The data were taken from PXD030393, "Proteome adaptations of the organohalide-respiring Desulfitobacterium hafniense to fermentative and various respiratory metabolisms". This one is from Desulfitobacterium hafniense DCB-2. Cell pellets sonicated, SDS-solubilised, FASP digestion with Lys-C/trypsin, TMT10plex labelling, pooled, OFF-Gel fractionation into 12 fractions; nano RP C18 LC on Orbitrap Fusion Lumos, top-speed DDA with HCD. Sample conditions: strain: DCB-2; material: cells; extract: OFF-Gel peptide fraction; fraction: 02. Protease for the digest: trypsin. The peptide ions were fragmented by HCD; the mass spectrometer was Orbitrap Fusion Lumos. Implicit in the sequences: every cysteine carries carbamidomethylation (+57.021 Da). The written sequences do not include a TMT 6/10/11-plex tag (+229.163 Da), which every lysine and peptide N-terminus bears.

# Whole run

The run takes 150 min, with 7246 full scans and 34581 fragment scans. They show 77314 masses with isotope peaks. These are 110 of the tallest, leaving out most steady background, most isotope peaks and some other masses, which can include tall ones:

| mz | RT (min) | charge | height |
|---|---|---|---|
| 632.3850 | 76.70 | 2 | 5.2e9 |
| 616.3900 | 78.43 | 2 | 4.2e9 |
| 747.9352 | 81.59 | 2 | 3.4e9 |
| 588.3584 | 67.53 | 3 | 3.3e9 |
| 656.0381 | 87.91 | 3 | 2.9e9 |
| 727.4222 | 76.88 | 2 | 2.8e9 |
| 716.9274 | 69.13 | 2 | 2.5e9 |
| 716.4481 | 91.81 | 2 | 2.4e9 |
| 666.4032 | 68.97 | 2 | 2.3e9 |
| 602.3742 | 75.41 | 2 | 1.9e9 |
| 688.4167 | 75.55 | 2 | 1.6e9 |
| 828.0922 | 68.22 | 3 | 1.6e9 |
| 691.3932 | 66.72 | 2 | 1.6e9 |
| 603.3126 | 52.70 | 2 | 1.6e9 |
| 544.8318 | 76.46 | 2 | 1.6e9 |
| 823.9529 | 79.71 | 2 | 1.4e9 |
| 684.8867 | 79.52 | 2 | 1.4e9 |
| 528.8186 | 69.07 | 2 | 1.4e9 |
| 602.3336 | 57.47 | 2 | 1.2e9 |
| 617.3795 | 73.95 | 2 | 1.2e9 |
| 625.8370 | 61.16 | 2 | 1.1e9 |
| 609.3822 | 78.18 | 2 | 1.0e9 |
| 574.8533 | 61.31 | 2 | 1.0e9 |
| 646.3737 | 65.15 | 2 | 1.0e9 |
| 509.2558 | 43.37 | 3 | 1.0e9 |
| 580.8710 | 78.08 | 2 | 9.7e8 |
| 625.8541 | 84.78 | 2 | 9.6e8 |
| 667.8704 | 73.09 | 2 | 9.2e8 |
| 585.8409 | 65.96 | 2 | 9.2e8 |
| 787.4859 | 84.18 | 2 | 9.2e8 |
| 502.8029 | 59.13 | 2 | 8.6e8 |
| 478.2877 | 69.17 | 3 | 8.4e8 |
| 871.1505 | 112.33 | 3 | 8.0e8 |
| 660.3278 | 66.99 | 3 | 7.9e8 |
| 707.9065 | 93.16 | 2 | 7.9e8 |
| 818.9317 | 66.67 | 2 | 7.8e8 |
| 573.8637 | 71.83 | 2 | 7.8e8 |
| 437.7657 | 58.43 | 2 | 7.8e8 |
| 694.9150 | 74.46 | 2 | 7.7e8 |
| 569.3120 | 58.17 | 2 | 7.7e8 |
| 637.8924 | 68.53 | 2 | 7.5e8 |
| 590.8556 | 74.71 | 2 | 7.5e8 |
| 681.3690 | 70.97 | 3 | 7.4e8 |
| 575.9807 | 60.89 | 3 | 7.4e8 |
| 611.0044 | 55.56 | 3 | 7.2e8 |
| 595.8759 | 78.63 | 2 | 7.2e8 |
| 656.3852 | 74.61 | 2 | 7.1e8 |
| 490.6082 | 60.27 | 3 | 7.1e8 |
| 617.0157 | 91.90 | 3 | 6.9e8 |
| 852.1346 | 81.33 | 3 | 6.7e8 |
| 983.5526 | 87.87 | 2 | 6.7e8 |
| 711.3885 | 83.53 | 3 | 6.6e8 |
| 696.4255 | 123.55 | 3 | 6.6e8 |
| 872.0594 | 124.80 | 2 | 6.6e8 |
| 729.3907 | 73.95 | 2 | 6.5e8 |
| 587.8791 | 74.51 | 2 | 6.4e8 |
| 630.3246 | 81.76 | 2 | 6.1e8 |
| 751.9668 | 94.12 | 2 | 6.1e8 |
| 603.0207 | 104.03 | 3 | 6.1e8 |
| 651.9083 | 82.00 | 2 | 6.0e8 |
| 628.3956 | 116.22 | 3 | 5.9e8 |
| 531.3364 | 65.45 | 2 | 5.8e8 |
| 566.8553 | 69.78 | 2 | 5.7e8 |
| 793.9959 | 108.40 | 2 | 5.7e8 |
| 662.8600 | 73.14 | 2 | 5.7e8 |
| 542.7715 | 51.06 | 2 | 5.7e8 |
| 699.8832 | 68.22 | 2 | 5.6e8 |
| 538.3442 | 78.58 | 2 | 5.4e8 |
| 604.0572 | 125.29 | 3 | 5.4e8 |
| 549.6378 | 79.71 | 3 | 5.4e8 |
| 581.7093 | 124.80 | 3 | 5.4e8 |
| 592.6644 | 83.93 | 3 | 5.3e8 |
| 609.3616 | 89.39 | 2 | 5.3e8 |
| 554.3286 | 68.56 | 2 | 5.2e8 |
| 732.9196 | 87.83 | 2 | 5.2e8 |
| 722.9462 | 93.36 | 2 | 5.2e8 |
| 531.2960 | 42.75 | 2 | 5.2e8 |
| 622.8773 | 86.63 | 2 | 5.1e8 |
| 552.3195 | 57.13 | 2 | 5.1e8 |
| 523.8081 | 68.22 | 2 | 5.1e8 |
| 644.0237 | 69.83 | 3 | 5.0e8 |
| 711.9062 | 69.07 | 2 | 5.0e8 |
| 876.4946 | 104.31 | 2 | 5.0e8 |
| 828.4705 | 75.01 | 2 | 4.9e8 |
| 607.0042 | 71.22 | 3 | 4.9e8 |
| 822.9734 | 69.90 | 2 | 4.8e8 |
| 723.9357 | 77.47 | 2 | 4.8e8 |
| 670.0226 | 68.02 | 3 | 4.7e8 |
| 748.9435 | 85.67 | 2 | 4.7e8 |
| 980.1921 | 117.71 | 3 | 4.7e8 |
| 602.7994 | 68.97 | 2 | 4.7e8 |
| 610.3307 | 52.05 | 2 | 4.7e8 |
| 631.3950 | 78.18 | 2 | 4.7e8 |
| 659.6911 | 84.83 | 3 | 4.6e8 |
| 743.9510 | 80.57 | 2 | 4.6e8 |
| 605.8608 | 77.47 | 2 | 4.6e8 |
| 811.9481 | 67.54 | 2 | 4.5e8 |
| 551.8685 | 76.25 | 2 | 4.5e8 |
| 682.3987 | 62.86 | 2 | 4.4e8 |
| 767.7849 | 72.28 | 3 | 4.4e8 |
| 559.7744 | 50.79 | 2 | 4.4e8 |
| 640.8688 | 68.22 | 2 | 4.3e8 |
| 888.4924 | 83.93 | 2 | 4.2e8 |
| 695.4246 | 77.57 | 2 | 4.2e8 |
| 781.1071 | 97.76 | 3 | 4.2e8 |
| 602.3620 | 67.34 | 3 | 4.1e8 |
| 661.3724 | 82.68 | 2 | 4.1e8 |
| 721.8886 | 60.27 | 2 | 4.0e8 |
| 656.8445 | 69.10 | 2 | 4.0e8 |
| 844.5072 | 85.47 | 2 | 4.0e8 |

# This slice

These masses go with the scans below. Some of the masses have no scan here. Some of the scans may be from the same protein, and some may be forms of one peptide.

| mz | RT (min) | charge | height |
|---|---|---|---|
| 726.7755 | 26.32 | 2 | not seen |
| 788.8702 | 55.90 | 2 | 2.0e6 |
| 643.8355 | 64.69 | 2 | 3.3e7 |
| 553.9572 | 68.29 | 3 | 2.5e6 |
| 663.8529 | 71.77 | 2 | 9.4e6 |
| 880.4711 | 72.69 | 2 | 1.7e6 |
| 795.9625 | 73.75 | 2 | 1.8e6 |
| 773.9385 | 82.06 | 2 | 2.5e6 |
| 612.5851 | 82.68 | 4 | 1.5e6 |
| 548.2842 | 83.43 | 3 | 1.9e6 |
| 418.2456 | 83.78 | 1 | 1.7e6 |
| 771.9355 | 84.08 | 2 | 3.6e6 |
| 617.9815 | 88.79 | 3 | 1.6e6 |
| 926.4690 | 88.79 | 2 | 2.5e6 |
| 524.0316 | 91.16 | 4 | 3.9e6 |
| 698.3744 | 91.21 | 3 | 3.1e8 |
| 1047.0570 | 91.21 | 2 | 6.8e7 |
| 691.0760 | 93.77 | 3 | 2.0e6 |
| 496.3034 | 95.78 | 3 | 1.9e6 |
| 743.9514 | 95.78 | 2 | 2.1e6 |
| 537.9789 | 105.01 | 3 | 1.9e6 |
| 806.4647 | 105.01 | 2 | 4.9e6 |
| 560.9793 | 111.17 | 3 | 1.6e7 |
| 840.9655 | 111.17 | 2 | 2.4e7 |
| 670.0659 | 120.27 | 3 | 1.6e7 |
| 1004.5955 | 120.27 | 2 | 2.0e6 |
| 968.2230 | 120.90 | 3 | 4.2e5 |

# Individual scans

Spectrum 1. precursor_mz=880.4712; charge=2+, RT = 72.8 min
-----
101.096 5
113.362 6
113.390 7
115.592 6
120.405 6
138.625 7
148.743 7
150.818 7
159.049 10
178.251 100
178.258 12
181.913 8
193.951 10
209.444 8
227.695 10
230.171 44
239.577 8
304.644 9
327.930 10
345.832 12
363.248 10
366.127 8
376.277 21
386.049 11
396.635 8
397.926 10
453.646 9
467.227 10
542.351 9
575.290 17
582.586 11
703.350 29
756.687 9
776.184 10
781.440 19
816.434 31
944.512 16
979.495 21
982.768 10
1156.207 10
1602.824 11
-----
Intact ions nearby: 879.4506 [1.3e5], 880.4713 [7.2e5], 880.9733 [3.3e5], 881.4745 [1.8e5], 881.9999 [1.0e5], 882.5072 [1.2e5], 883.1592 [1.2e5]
Proposed peptides:
  SEEQLYQNYK [near certain, 99%]
From: Large ribosomal subunit protein uL1 (rplA, B8G1V1)
Fragment ions:
376.277  y1
781.440  y4
944.512  y5
575.290  b3
703.350  b4
816.434  b5
979.495  b6
230.171  cleaved tag

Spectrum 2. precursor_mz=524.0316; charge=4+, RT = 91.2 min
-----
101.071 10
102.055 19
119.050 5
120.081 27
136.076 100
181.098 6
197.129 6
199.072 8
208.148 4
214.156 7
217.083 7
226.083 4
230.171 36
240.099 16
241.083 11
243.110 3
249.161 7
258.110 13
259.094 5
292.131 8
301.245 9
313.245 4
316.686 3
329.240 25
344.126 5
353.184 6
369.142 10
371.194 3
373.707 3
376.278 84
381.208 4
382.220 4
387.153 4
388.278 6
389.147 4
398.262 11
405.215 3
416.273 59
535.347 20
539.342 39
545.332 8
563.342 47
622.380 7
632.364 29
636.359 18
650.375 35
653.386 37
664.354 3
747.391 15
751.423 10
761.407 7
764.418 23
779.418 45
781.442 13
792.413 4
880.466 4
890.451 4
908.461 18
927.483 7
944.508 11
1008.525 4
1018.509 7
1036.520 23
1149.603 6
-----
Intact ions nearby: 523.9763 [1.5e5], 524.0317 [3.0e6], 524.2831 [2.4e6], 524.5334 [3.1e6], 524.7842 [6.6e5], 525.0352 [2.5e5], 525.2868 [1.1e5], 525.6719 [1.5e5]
Relative to scan 1, the neutral mass is about 333.17 Da heavier. Recurring here: that scan's y1, y4 and y5. Shifted by that mass: that scan's b3 to 908.461 (b6 here), b4 to 1036.520 (b7 here), b5 to 1149.603 (b8 here).
Proposed peptides:
  VSFSEEQLYQNYK [near certain, 99%]
From: Large ribosomal subunit protein uL1 (rplA, B8G1V1)
Fragment ions:
376.278  y1
539.342  y2
653.386  y3
781.442  y4
944.508  y5
329.240  b1
416.273  b2
563.342  b3
650.375  b4
779.418  b5
908.461  b6
1036.520  b7
1149.603  b8
636.359  y3-NH3
764.418  y4-NH3
927.483  y5-NH3
398.262  b2-H2O
545.332  b3-H2O
632.364  b4-H2O
761.407  b5-H2O
890.451  b6-H2O
1018.509  b7-H2O
301.245  a1
388.278  a2
535.347  a3
622.380  a4
751.423  a5
880.466  a6
1008.525  a7
199.072  int(SE-H2O)
217.083  int(SE)
240.099  int(EQ-H2O)
241.083  int(EE-H2O)
243.110  int(QN)
258.110  int(EQ)
259.094  int(EE)
292.131  int(YQ)
353.184  int(EQL-H2O)
369.142  int(EEQ-H2O)
371.194  int(EQL)
387.153  int(EEQ)
405.215  int(QLY)
101.071  Imm-Q
102.055  Imm-E
120.081  Imm-F
136.076  Imm-Y
230.171  cleaved tag

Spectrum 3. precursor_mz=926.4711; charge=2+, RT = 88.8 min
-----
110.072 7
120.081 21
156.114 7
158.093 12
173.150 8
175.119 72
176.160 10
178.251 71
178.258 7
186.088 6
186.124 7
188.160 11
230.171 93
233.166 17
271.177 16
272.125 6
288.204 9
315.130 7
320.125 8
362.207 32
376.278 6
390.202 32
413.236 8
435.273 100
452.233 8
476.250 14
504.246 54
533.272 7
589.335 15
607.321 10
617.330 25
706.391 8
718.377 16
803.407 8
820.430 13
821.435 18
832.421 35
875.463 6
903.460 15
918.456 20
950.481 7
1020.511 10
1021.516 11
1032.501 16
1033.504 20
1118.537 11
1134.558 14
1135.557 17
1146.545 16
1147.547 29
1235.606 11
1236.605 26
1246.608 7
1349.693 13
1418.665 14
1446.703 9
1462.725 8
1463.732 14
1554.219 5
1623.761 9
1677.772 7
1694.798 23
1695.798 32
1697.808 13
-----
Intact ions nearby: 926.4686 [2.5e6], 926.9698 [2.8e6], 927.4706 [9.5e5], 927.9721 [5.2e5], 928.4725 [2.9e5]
Proposed peptides:
  CNLTNAENVGDFIR [near certain, 99%]
From: HI0933 family protein (Dhaf_3399, B8FPI5)
Fragment ions:
175.119  y1
288.204  y2
435.273  y3
607.321  y5
706.391  y6
820.430  y7
1020.511  y9
1134.558  y10
1235.606  y11
1462.725  y13
390.202  b1
504.246  b2
617.330  b3
718.377  b4
832.421  b5
903.460  b6
1032.501  b7
1146.545  b8
158.093  y1-NH3
271.177  y2-NH3
533.272  y4-NH3
803.407  y7-NH3
362.207  a1
476.250  a2
589.335  a3
875.463  a6
186.088  int(NA)
272.125  int(VGD)
315.130  int(NAE)
320.125  int(GDF)
120.081  Imm-F
230.171  cleaved tag
1021.516  y9 13C
1033.504  b7 13C
1135.557  y10 13C

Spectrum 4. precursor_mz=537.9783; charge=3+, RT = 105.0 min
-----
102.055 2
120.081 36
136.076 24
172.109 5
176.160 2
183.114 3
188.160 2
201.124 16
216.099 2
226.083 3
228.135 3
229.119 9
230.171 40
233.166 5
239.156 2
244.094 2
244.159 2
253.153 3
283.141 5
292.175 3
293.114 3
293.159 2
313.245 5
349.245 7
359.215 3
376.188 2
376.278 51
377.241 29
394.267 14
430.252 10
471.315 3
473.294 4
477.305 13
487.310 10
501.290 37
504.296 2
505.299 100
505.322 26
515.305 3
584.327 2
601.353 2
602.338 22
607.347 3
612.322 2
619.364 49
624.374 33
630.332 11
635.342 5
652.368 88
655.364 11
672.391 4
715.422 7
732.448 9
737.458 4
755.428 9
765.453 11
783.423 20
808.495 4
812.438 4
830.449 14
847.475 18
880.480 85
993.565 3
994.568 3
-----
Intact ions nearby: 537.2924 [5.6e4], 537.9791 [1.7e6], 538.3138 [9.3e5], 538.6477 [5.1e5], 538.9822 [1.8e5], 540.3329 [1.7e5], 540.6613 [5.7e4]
Proposed peptides:
  FQFIDLNEK [near certain, 99%]
From: Arsenate reductase and related (Dhaf_2937, B8FYN7)
Fragment ions:
376.278  y1
505.322  y2
619.364  y3
732.448  y4
847.475  y5
377.241  b1
505.299  b2
652.368  b3
765.453  b4
880.480  b5
993.565  b6
487.310  y2-H2O
244.159  y2-H2O++
601.353  y3-H2O
602.338  y3-NH3
715.422  y4-NH3
830.449  y5-NH3
635.342  b3-NH3
349.245  a1
477.305  a2
624.374  a3
737.458  a4
201.124  int(ID-CO)
216.099  int(NE-CO)
226.083  int(NE-H2O)
228.135  int(LN)
229.119  int(ID)
244.094  int(NE)
376.188  int(FID)
102.055  Imm-E
120.081  Imm-F
230.171  cleaved tag
994.568  b6 13C

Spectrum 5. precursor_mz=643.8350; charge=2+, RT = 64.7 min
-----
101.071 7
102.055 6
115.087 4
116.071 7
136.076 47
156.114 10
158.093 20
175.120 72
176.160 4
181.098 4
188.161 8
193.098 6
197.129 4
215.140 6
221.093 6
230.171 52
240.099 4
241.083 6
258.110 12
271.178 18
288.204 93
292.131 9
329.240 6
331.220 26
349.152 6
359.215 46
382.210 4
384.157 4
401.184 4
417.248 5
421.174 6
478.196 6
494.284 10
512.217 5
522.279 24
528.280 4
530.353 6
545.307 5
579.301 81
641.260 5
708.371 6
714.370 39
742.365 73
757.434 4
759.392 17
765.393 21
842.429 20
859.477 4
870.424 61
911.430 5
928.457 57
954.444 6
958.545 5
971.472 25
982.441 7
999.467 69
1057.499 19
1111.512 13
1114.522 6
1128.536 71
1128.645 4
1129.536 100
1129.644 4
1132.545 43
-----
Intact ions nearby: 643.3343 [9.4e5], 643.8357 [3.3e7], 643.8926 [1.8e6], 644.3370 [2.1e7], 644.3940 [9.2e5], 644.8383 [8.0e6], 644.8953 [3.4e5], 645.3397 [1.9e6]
Proposed peptides:
  EYGYQEIR [near certain, 99%]
From: Histidine--tRNA ligase (hisS, B8FQR7)
Fragment ions:
175.120  y1
288.204  y2
417.248  y3
545.307  y4
708.371  y5
765.393  y6
928.457  y7
359.215  b1
522.279  b2
579.301  b3
742.365  b4
870.424  b5
999.467  b6
158.093  y1-NH3
271.178  y2-NH3
528.280  y4-NH3
911.430  y7-NH3
982.441  b6-NH3
331.220  a1
494.284  a2
714.370  a4
842.429  a5
971.472  a6
193.098  int(YG-CO)
221.093  int(YG)
240.099  int(QE-H2O)
258.110  int(QE)
292.131  int(YQ)
349.152  int(GYQ)
384.157  int(YGY)
421.174  int(YQE)
478.196  int(GYQE)
512.217  int(YGYQ)
101.071  Imm-Q
102.055  Imm-E
136.076  Imm-Y
230.171  cleaved tag

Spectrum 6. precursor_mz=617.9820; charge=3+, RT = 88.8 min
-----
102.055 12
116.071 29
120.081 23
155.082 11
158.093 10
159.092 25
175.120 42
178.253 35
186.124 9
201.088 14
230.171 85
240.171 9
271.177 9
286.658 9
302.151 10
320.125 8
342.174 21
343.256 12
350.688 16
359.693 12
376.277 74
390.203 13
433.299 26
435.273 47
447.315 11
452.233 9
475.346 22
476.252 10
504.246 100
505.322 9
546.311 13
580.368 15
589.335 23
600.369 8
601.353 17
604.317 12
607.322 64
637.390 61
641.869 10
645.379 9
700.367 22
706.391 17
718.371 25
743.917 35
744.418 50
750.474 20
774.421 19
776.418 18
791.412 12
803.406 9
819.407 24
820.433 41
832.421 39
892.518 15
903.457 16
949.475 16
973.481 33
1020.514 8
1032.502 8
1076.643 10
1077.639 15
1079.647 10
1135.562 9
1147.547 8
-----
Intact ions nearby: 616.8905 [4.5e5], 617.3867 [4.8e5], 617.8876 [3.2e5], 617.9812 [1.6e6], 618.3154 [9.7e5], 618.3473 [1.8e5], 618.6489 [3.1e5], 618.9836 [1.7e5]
Same neutral mass as scan 3, at another charge and at about the same time. Recurring here: scan 3's b6, b7, y1, y3, y5, y6, y7 and y9.
Proposed peptides:
  CNLTNAENVGDFIR [near certain, 99%]
From: HI0933 family protein (Dhaf_3399, B8FPI5)
Fragment ions:
175.120  y1
435.273  y3
607.322  y5
706.391  y6
820.433  y7
949.475  y8
1020.514  y9
390.203  b1
504.246  b2
718.371  b4
832.421  b5
903.457  b6
1032.502  b7
158.093  y1-NH3
271.177  y2-NH3
803.406  y7-NH3
700.367  b4-H2O
476.252  a2
589.335  a3
320.125  int(GDF)
102.055  Imm-E
120.081  Imm-F
230.171  cleaved tag

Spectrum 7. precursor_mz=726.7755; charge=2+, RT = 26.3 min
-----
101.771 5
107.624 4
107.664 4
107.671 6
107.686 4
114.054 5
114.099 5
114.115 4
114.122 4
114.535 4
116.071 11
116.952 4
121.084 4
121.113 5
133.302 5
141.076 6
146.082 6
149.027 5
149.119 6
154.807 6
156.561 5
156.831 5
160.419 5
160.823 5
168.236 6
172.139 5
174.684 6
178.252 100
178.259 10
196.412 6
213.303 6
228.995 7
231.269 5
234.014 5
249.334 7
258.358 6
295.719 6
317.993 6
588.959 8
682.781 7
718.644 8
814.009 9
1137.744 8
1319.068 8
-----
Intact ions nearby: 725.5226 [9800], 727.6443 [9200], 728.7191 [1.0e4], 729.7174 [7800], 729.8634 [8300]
Proposed peptides: no confident match

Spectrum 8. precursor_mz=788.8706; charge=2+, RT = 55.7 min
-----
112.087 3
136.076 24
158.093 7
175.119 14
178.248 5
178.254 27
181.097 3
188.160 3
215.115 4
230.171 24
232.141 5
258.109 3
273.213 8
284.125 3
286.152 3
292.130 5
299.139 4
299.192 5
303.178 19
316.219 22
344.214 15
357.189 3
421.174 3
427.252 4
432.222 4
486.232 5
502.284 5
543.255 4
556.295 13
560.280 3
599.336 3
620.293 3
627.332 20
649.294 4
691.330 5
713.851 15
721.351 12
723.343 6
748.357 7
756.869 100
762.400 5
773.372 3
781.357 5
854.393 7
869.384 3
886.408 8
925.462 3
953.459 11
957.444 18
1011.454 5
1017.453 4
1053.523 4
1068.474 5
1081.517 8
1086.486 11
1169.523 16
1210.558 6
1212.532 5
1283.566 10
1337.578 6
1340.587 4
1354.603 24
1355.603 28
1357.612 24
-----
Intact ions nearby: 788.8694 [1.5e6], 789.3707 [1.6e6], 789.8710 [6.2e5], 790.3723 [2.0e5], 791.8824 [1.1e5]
Proposed peptides:
  NM(ox)EAYYQEAGR [near certain, 99%]
From: DNA helicase RecQ (Dhaf_2928, B8FYM8)
Fragment ions:
175.119  y1
232.141  y2
303.178  y3
432.222  y4
560.280  y5
723.343  y6
886.408  y7
957.444  y8
1086.486  y9
344.214  b1
620.293  b3
691.330  b4
854.393  b5
1017.453  b6
158.093  y1-NH3
215.115  y2-NH3
286.152  y3-NH3
543.255  y5-NH3
869.384  y7-NH3
1068.474  y9-H2O
1169.523  y10-CH4SO
427.252  b2-CH4SO
556.295  b3-CH4SO
627.332  b4-CH4SO
953.459  b6-CH4SO
1081.517  b7-CH4SO
1210.558  b8-CH4SO
316.219  a1
756.869  prec-CH4SO++
258.109  int(EAG)
421.174  int(YQE)
112.087  Imm-R-NH3
136.076  Imm-Y
230.171  cleaved tag

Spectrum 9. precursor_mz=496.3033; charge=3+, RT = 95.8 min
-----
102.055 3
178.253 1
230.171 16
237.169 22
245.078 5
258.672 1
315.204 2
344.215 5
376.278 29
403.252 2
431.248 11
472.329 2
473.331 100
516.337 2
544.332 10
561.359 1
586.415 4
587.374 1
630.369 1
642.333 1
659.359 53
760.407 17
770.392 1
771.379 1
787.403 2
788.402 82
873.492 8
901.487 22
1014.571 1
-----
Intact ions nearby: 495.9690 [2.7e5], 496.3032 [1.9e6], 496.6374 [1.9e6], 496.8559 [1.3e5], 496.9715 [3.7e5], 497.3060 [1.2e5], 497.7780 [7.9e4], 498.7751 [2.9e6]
Proposed peptides:
  NSLDELLPK [near certain, 99%]
From: HI0933 family protein (Dhaf_3399, B8FPI5)
Fragment ions:
376.278  y1
473.331  y2
237.169  y2++
586.415  y3
344.215  b1
431.248  b2
544.332  b3
659.359  b4
788.402  b5
901.487  b6
1014.571  b7
642.333  b4-NH3
770.392  b5-H2O
771.379  b5-NH3
403.252  a2
516.337  a3
760.407  a5
873.492  a6
245.078  int(DE)
102.055  Imm-E
230.171  cleaved tag

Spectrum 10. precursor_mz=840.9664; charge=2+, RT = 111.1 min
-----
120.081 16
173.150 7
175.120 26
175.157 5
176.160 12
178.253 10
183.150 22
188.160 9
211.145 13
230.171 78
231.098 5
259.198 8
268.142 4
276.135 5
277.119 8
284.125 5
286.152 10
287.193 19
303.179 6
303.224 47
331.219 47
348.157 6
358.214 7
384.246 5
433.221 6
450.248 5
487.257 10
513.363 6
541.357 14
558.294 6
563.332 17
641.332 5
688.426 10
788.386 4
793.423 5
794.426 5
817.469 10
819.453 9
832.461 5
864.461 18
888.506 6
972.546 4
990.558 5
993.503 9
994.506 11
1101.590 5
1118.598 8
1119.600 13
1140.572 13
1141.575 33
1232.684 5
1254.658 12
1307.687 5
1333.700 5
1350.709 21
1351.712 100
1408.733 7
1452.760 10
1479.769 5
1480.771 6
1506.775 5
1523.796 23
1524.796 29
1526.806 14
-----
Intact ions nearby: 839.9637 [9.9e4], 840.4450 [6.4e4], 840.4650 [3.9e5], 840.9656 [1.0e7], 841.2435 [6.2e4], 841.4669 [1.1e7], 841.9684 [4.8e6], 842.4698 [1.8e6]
Proposed peptides:
  TPIFEATELFQR [near certain, 99%]
From: Histidine--tRNA ligase (hisS, B8FQR7)
Fragment ions:
175.120  y1
303.179  y2
450.248  y3
563.332  y4
793.423  y6
864.461  y7
993.503  y8
1140.572  y9
1350.709  y11
331.219  b1
541.357  b3
688.426  b4
817.469  b5
888.506  b6
1118.598  b8
286.152  y2-NH3
433.221  y3-NH3
303.224  a1
513.363  a3
348.157  int(FEA)
358.214  int(PIF)
487.257  int(PIFE)
558.294  int(PIFEA)
120.081  Imm-F
230.171  cleaved tag
794.426  y6 13C

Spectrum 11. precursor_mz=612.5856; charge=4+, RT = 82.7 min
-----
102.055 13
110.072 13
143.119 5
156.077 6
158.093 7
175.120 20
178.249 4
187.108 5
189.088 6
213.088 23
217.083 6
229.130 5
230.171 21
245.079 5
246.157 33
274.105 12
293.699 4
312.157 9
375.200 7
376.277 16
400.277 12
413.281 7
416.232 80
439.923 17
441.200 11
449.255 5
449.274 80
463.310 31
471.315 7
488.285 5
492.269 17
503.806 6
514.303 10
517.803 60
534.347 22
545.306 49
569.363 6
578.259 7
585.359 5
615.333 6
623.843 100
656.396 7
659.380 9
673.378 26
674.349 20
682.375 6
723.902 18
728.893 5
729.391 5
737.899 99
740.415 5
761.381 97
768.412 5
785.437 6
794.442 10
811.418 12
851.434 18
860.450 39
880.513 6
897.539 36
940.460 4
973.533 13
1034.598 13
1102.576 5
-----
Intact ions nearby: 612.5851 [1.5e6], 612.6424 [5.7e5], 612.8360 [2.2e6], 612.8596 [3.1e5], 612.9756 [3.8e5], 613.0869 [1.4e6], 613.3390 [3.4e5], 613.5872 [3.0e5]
Proposed peptides:
  SLRPVDHPDVEIVSEGLEAR [near certain, 99%]
From: Bifunctional deaminase-reductase domain protein (Dhaf_4000, B8FSZ4)
Fragment ions:
175.120  y1
246.157  y2
375.200  y3
488.285  y4
545.306  y5
674.349  y6
761.381  y7
860.450  y8
973.533  y9
1102.576  y10
293.699  b3++
897.539  b6
449.274  b6++
1034.598  b7
517.803  b7++
623.843  b9++
416.232  b9+++
673.378  b10++
449.255  b10+++
737.899  b11++
492.269  b11+++
794.442  b12++
158.093  y1-NH3
229.130  y2-NH3
569.363  b3-NH3
880.513  b6-NH3
615.333  b9-NH3++
728.893  b11-H2O++
729.391  b11-NH3++
785.437  b12-H2O++
187.108  int(VS)
189.088  int(SE-CO)
213.088  int(PD)
217.083  int(SE)
274.105  int(SEG)
312.157  int(PVD)
441.200  int(PDVE)
102.055  Imm-E
110.072  Imm-H
230.171  cleaved tag

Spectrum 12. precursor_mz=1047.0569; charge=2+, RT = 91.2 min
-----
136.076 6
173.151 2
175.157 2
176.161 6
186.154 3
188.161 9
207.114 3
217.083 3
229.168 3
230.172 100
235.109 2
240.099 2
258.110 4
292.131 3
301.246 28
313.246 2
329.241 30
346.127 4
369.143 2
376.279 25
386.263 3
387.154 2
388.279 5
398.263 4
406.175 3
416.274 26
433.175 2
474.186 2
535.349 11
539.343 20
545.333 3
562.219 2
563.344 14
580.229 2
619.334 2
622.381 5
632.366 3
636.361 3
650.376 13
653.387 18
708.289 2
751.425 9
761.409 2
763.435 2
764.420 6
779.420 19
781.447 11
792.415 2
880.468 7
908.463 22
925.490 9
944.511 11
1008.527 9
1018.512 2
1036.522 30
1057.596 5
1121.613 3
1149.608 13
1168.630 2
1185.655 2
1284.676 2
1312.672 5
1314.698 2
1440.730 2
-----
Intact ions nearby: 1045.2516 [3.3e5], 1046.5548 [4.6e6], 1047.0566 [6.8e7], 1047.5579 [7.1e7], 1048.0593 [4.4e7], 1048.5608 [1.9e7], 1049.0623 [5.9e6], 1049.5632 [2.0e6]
Same neutral mass as scan 2, at another charge and at about the same time. The peaks in common include that scan's b6, b7, b8, y1, y2, y3, y4 and y5.
Proposed peptides:
  VSFSEEQLYQNYK [near certain, 99%]
From: Large ribosomal subunit protein uL1 (rplA, B8G1V1)
Fragment ions:
376.279  y1
539.343  y2
653.387  y3
781.447  y4
944.511  y5
1057.596  y6
1185.655  y7
1314.698  y8
329.241  b1
416.274  b2
563.344  b3
650.376  b4
779.420  b5
908.463  b6
1036.522  b7
1149.608  b8
1312.672  b9
1440.730  b10
636.361  y3-NH3
763.435  y4-H2O
764.420  y4-NH3
1168.630  y7-NH3
398.263  b2-H2O
545.333  b3-H2O
632.366  b4-H2O
761.409  b5-H2O
1018.512  b7-H2O
301.246  a1
388.279  a2
535.349  a3
622.381  a4
751.425  a5
880.468  a6
1008.527  a7
1121.613  a8
1284.676  a9
207.114  int(SF-CO)
217.083  int(SE)
235.109  int(SF)
240.099  int(EQ-H2O)
258.110  int(EQ)
292.131  int(YQ)
346.127  int(SEE)
369.143  int(EEQ-H2O)
387.154  int(EEQ)
406.175  int(YQN)
474.186  int(SEEQ)
136.076  Imm-Y
230.172  cleaved tag

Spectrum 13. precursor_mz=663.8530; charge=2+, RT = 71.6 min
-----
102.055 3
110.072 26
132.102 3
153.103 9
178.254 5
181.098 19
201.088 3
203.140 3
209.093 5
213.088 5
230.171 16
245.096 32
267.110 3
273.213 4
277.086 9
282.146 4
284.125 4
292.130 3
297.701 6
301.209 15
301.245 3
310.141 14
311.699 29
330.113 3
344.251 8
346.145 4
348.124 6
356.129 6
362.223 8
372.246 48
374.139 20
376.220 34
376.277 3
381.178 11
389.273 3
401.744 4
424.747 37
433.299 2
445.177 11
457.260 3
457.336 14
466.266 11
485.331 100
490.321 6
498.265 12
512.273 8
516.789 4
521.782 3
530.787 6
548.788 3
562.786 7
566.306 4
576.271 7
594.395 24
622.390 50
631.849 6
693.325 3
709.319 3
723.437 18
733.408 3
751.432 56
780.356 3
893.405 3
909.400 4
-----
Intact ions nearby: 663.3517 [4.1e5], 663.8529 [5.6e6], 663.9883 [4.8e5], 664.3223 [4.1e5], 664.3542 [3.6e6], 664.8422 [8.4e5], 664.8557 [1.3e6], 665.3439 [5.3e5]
Proposed peptides:
  AALHEPM(ox)EAL [near certain, 98%]
From: Large ribosomal subunit protein uL1 (rplA, B8G1V1)
Fragment ions:
132.102  y1
203.140  y2
576.271  y5
301.209  b1
372.246  b2
485.331  b3
622.390  b4
751.432  b5
376.220  b5++
424.747  b6++
498.265  b7++
562.786  b8++
512.273  y5-CH4SO
273.213  a1
344.251  a2
457.336  a3
594.395  a4
723.437  a5
631.849  prec-CH4SO++
201.088  int(EA)
245.096  int(PM(ox))
267.110  int(HE)
277.086  int(M(ox)E)
330.113  int(M(ox)EA-H2O)
348.124  int(M(ox)EA)
356.129  int(EPM(ox)-H2O)
374.139  int(EPM(ox))
445.177  int(PM(ox)EA)
102.055  Imm-E
110.072  Imm-H
230.171  cleaved tag

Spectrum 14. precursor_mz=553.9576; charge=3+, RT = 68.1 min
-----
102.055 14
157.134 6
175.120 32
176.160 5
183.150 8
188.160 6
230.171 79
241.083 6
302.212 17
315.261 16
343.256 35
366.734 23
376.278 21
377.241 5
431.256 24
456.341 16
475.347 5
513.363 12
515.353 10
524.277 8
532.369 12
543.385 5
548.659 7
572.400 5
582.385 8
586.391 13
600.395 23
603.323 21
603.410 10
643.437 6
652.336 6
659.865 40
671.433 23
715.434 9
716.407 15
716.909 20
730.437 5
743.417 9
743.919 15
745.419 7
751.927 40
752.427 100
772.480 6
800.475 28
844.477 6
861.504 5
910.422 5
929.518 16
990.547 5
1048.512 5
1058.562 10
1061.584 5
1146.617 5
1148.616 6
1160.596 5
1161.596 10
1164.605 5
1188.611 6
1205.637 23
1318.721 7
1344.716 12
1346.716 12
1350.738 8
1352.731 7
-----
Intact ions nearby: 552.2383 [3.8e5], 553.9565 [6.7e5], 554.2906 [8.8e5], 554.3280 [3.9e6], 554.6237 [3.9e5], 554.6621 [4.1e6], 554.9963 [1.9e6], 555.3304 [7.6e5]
Proposed peptides:
  FM(ox)QEEM(ox)AGVK [very likely, 90%]
From: Glycosyl transferase group 1 (Dhaf_4499, B8FWK2)
Fragment ions:
376.278  y1
475.347  y2
532.369  y3
603.410  y4
377.241  b1
524.277  b2
652.336  b3
910.422  b5
102.055  Imm-E
230.171  cleaved tag
Apparently also in the isolation window: LIGSAEEEAKR/3 at m/z 554.33, with y1 175.120, b2 456.341, b3 513.363, b4 600.395, b5 671.433, b6 800.475, y5 861.504, b7 929.518, y6 990.547, b8 1058.562, y7 1061.584, y8 1148.616, y9 1205.637, y10 1318.721

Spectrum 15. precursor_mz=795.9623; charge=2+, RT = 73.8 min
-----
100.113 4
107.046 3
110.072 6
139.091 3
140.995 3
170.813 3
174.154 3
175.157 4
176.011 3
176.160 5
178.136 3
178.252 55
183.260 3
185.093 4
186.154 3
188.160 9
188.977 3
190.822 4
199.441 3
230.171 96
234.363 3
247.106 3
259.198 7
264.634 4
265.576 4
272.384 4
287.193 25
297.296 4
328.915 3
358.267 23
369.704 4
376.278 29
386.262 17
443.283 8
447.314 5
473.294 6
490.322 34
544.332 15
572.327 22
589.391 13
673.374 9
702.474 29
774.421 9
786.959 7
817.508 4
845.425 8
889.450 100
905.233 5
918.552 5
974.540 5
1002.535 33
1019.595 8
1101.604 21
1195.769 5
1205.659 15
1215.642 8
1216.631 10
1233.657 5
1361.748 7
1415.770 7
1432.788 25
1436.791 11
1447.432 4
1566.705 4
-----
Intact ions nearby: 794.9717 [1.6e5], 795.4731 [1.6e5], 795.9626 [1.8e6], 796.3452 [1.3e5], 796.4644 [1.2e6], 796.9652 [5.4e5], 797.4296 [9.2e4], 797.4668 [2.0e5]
Proposed peptides:
  GVGETTDIVNK [near certain, 99%]
From: Histidine--tRNA ligase (hisS, B8FQR7)
Fragment ions:
376.278  y1
490.322  y2
589.391  y3
702.474  y4
817.508  y5
918.552  y6
1019.595  y7
1205.659  y9
287.193  b1
386.262  b2
443.283  b3
572.327  b4
673.374  b5
774.421  b6
889.450  b7
1002.535  b8
1101.604  b9
1215.642  b10
473.294  y2-NH3
259.198  a1
358.267  a2
544.332  a4
974.540  a8
786.959  prec-H2O++
230.171  cleaved tag

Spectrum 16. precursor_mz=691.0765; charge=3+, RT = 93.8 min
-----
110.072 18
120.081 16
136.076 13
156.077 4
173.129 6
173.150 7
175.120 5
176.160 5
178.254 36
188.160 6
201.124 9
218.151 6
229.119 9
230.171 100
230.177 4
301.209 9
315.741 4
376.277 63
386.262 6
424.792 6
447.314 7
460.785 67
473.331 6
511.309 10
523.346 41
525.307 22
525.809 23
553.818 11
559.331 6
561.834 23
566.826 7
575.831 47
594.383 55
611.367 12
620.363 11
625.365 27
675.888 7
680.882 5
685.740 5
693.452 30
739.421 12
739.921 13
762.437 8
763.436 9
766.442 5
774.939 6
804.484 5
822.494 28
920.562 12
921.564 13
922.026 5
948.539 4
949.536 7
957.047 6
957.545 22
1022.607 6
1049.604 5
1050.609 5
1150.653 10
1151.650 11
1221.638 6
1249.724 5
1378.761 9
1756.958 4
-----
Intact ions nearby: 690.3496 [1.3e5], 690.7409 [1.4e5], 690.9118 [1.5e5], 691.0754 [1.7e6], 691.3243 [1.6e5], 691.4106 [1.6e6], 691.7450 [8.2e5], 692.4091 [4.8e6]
Proposed peptides:
  AKFDETVEVAFK [near certain, 99%]
From: Large ribosomal subunit protein uL1 (rplA, B8G1V1)
Fragment ions:
376.277  y1
523.346  y2
594.383  y3
693.452  y4
822.494  y5
921.564  y6
1022.607  y7
1151.650  y8
301.209  b1
920.562  b4
460.785  b4++
1049.604  b5
525.307  b5++
1150.653  b6
575.831  b6++
1249.724  b7
625.365  b7++
1378.761  b8
739.421  b9++
774.939  b10++
804.484  y5-H2O
566.826  b6-H2O++
680.882  b8-H2O++
173.129  int(TV-CO)
201.124  int(TV)
229.119  int(VE)
620.363  int(KFD)
120.081  Imm-F
230.171  cleaved tag
525.809  b5++ 13C
739.921  b9++ 13C
1050.609  b5 13C

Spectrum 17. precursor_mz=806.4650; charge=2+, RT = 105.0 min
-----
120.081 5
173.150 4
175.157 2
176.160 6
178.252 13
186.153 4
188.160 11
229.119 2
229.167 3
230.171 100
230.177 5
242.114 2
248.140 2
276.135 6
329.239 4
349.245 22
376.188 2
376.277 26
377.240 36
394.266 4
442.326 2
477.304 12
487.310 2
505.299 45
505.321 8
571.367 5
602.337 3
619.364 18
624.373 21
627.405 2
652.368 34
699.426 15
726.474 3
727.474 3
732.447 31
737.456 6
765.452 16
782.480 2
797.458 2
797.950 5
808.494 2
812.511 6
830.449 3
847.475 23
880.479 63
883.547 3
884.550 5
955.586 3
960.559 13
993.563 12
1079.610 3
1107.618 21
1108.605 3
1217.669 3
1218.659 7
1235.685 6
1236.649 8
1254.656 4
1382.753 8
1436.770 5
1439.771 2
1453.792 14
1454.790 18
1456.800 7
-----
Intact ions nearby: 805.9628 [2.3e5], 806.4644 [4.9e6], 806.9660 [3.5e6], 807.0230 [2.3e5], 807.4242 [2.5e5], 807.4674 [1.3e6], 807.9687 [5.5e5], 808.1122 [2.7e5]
The same neutral mass as scan 4, in a different charge state and at about the same time. The peaks in common include scan 4's b4, b5, b6, y1, y2, y3, y4 and y5.
Proposed peptides:
  FQFIDLNEK [near certain, 99%]
From: Arsenate reductase and related (Dhaf_2937, B8FYN7)
Fragment ions:
376.277  y1
505.321  y2
619.364  y3
732.447  y4
847.475  y5
960.559  y6
1235.685  y8
377.240  b1
505.299  b2
652.368  b3
765.452  b4
880.479  b5
993.563  b6
1236.649  b8
487.310  y2-H2O
602.337  y3-NH3
830.449  y5-NH3
1217.669  y8-H2O
349.245  a1
477.304  a2
624.373  a3
737.456  a4
797.458  prec-H2O++
797.950  prec-NH3++
229.119  int(ID)
248.140  int(QF-CO)
276.135  int(QF)
376.188  int(FID)
120.081  Imm-F
230.171  cleaved tag

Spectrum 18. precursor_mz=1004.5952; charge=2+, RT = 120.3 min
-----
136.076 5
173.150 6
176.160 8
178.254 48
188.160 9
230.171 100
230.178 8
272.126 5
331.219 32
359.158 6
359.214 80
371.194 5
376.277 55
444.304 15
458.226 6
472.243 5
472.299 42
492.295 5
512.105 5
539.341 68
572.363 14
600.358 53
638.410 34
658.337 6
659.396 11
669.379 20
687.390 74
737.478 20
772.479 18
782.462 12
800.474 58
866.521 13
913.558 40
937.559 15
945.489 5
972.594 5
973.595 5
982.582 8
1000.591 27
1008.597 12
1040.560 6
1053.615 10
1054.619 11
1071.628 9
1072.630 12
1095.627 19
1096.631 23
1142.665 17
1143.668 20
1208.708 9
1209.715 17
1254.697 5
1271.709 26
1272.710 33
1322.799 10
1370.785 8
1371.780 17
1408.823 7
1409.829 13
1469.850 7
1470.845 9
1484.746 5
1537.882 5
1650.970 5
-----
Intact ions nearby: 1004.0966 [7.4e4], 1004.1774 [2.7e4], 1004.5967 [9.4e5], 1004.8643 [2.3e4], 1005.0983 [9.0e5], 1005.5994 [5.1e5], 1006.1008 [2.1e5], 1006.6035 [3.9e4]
Proposed peptides:
  ELQSLLSAAEVVYK [near certain, 99%]
From: Histidine--tRNA ligase (hisS, B8FQR7)
Fragment ions:
376.277  y1
539.341  y2
638.410  y3
737.478  y4
866.521  y5
937.559  y6
1008.597  y7
1095.627  y8
1208.708  y9
1408.823  y11
359.214  b1
472.299  b2
600.358  b3
687.390  b4
800.474  b5
913.558  b6
1000.591  b7
1071.628  b8
1142.665  b9
1271.709  b10
1370.785  b11
1469.850  b12
669.379  b4-H2O
782.462  b5-H2O
982.582  b7-H2O
1053.615  b8-H2O
331.219  a1
444.304  a2
572.363  a3
659.396  a4
772.479  a5
972.594  a7
272.126  int(AAE)
359.158  int(SAAE)
371.194  int(AAEV)
136.076  Imm-Y
230.171  cleaved tag
973.595  a7 13C
1054.619  b8-H2O 13C
1096.631  y8 13C
1143.668  b9 13C
1272.710  b10 13C
1470.845  b12 13C

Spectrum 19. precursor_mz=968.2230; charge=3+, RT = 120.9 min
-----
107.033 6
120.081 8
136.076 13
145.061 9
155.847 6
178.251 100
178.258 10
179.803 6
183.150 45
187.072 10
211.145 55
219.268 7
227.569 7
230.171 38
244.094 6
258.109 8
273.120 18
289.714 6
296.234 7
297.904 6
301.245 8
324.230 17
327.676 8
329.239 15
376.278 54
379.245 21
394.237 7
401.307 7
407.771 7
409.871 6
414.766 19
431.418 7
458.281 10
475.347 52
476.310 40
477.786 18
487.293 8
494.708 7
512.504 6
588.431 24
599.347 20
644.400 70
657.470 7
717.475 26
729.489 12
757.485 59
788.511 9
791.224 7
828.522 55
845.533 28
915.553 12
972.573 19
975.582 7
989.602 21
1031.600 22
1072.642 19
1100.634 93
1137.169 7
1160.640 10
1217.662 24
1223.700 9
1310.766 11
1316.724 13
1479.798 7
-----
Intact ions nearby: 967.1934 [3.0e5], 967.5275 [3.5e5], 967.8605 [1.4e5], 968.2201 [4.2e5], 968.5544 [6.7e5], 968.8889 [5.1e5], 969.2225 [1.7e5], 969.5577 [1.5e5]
Proposed peptides:
  VFPALASGQPLIYVGEGEGAEIVK [near certain, 99%]
From: Glycosyl transferase group 1 (Dhaf_4499, B8FWK2)
Fragment ions:
376.278  y1
475.347  y2
588.431  y3
717.475  y4
788.511  y5
845.533  y6
1031.600  y8
1160.640  y9
1217.662  y10
1316.724  y11
1479.798  y12
329.239  b1
476.310  b2
644.400  b4
757.485  b5
828.522  b6
915.553  b7
972.573  b8
1100.634  b9
1310.766  b11
301.245  a1
729.489  a5
1072.642  a9
145.061  int(SG)
183.150  int(PL-CO)
187.072  int(GE)
211.145  int(PL)
244.094  int(GEG)
258.109  int(EGA)
273.120  int(SGQ)
324.230  int(PLI)
487.293  int(PLIY)
120.081  Imm-F
136.076  Imm-Y
230.171  cleaved tag

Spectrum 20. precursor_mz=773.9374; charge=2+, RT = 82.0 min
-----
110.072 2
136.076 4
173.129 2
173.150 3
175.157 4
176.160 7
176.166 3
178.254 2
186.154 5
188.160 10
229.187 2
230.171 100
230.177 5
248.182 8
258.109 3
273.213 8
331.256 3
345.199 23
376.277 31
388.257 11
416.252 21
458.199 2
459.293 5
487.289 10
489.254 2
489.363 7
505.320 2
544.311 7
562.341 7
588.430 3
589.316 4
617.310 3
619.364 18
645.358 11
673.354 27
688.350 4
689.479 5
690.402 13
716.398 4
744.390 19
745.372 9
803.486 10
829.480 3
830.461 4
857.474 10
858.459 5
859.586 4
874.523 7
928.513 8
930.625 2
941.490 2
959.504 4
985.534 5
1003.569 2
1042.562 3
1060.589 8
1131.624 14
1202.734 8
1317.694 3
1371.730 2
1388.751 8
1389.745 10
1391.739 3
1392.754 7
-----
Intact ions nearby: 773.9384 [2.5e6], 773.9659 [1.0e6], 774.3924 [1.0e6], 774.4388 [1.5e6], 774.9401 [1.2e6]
Proposed peptides:
  WAGEALAGGEK [near certain, 99%]
From: HI0933 family protein (Dhaf_3399, B8FPI5)
Fragment ions:
376.277  y1
505.320  y2
562.341  y3
619.364  y4
690.402  y5
803.486  y6
874.523  y7
1003.569  y8
1060.589  y9
1131.624  y10
416.252  b1
487.289  b2
544.311  b3
673.354  b4
744.390  b5
857.474  b6
928.513  b7
985.534  b8
1042.562  b9
388.257  a1
459.293  a2
645.358  a4
716.398  a5
829.480  a6
258.109  int(AGE)
230.171  cleaved tag

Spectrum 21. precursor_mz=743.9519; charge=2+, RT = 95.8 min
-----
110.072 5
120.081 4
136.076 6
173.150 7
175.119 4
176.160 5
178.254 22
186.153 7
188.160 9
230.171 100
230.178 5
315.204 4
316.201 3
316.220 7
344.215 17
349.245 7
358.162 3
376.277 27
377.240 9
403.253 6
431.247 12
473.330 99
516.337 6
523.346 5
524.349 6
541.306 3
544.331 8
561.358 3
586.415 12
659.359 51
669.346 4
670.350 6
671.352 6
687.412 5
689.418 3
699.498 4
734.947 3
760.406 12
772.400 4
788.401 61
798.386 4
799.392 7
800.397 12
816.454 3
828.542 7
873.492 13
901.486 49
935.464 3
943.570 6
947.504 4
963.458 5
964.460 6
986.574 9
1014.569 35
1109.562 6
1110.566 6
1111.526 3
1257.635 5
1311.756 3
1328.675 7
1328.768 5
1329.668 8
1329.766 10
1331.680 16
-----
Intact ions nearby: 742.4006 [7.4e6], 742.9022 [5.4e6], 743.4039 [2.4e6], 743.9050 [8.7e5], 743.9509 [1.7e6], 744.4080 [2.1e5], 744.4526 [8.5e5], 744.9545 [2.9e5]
Same neutral mass as scan 9, at another charge and at about the same time. Recurring here: that scan's b3, b4, b5, b6, b7, y1, y2 and y3.
Proposed peptides:
  NSLDELLPK [near certain, 99%]
From: HI0933 family protein (Dhaf_3399, B8FPI5)
Fragment ions:
376.277  y1
473.330  y2
586.415  y3
699.498  y4
828.542  y5
943.570  y6
344.215  b1
431.247  b2
544.331  b3
659.359  b4
788.401  b5
901.486  b6
1014.569  b7
316.220  a1
403.253  a2
516.337  a3
760.406  a5
873.492  a6
986.574  a7
734.947  prec-H2O++
358.162  int(LDE)
230.171  cleaved tag

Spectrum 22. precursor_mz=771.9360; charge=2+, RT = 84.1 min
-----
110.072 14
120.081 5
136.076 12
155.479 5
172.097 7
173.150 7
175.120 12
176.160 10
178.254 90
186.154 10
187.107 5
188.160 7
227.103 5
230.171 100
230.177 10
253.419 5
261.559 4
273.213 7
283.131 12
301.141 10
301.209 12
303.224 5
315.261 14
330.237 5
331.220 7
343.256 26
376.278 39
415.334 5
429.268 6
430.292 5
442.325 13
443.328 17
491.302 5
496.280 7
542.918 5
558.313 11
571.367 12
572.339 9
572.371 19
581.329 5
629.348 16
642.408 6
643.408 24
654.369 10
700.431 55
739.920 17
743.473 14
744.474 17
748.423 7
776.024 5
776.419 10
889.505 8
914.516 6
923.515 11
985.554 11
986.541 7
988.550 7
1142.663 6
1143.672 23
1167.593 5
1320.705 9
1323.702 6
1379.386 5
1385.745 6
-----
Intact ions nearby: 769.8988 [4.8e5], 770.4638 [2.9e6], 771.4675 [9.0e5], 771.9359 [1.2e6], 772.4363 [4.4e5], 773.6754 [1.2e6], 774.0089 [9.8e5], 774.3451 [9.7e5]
Proposed peptides:
  AQEAFLYDK [near certain, 99%]
From: DNA helicase RecQ (Dhaf_2928, B8FYM8)
Fragment ions:
376.278  y1
491.302  y2
654.369  y3
914.516  y5
985.554  y6
301.209  b1
429.268  b2
558.313  b3
629.348  b4
776.419  b5
889.505  b6
1167.593  b8
273.213  a1
748.423  a5
120.081  Imm-F
136.076  Imm-Y
230.171  cleaved tag

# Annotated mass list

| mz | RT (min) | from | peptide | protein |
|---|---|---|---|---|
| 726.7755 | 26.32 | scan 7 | unknown | - |
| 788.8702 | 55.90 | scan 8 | NM(ox)EAYYQEAGR | DNA helicase RecQ (B8FYM8) |
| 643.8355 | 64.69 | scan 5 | EYGYQEIR | hisS |
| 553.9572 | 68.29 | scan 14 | FM(ox)QEEM(ox)AGVK | Glycosyl transferase group 1 (B8FWK2) |
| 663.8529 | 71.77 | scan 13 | AALHEPM(ox)EAL | rplA |
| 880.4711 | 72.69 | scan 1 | SEEQLYQNYK | rplA |
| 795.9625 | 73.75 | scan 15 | GVGETTDIVNK | hisS |
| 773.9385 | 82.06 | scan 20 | WAGEALAGGEK | HI0933 family protein (B8FPI5) |
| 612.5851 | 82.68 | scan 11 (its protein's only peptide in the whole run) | SLRPVDHPDVEIVSEGLEAR | Bifunctional deaminase-reductase domain protein (B8FSZ4) (rests on one peptide) |
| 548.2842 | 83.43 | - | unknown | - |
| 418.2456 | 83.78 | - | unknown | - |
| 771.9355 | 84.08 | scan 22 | AQEAFLYDK | DNA helicase RecQ (B8FYM8) |
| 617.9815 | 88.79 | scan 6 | CNLTNAENVGDFIR | HI0933 family protein (B8FPI5) |
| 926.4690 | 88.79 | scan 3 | CNLTNAENVGDFIR | HI0933 family protein (B8FPI5) |
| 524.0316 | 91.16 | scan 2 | VSFSEEQLYQNYK | rplA |
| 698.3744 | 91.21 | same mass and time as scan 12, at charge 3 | VSFSEEQLYQNYK | rplA |
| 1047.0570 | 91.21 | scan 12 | VSFSEEQLYQNYK | rplA |
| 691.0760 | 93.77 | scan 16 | AKFDETVEVAFK | rplA |
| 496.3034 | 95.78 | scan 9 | NSLDELLPK | HI0933 family protein (B8FPI5) |
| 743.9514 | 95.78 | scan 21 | NSLDELLPK | HI0933 family protein (B8FPI5) |
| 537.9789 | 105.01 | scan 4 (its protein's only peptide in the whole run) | FQFIDLNEK | Arsenate reductase and related (B8FYN7) (rests on one peptide) |
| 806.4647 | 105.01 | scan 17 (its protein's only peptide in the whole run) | FQFIDLNEK | Arsenate reductase and related (B8FYN7) (rests on one peptide) |
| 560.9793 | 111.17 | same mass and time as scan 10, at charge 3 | TPIFEATELFQR | hisS |
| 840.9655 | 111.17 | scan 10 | TPIFEATELFQR | hisS |
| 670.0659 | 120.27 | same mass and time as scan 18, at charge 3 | ELQSLLSAAEVVYK | hisS |
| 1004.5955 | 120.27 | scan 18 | ELQSLLSAAEVVYK | hisS |
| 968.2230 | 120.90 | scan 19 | VFPALASGQPLIYVGEGEGAEIVK | Glycosyl transferase group 1 (B8FWK2) |

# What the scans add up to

- Scans 1, 2, 12, 13 and 16: 4 peptides of Large ribosomal subunit protein uL1 (rplA, B8G1V1). These scans cover residues 18-27, 36-47 and 178-190 of its 230 residues.
- Scans 3, 6, 9, 20 and 21: 3 peptides of HI0933 family protein (Dhaf_3399, B8FPI5). These scans cover residues 50-63, 253-263 and 297-305 of its 419 residues.
- Scans 5, 10, 15 and 18: 4 peptides of Histidine--tRNA ligase (hisS, B8FQR7). These scans cover residues 33-63 and 237-250 of its 424 residues.
- Scans 8 and 22: 2 peptides of DNA helicase RecQ (Dhaf_2928, B8FYM8). These scans cover residues 271-279 and 309-319 of its 728 residues.
- Scans 14 and 19: 2 peptides of Glycosyl transferase group 1 (Dhaf_4499, B8FWK2). These scans cover residues 58-67 and 320-343 of its 408 residues.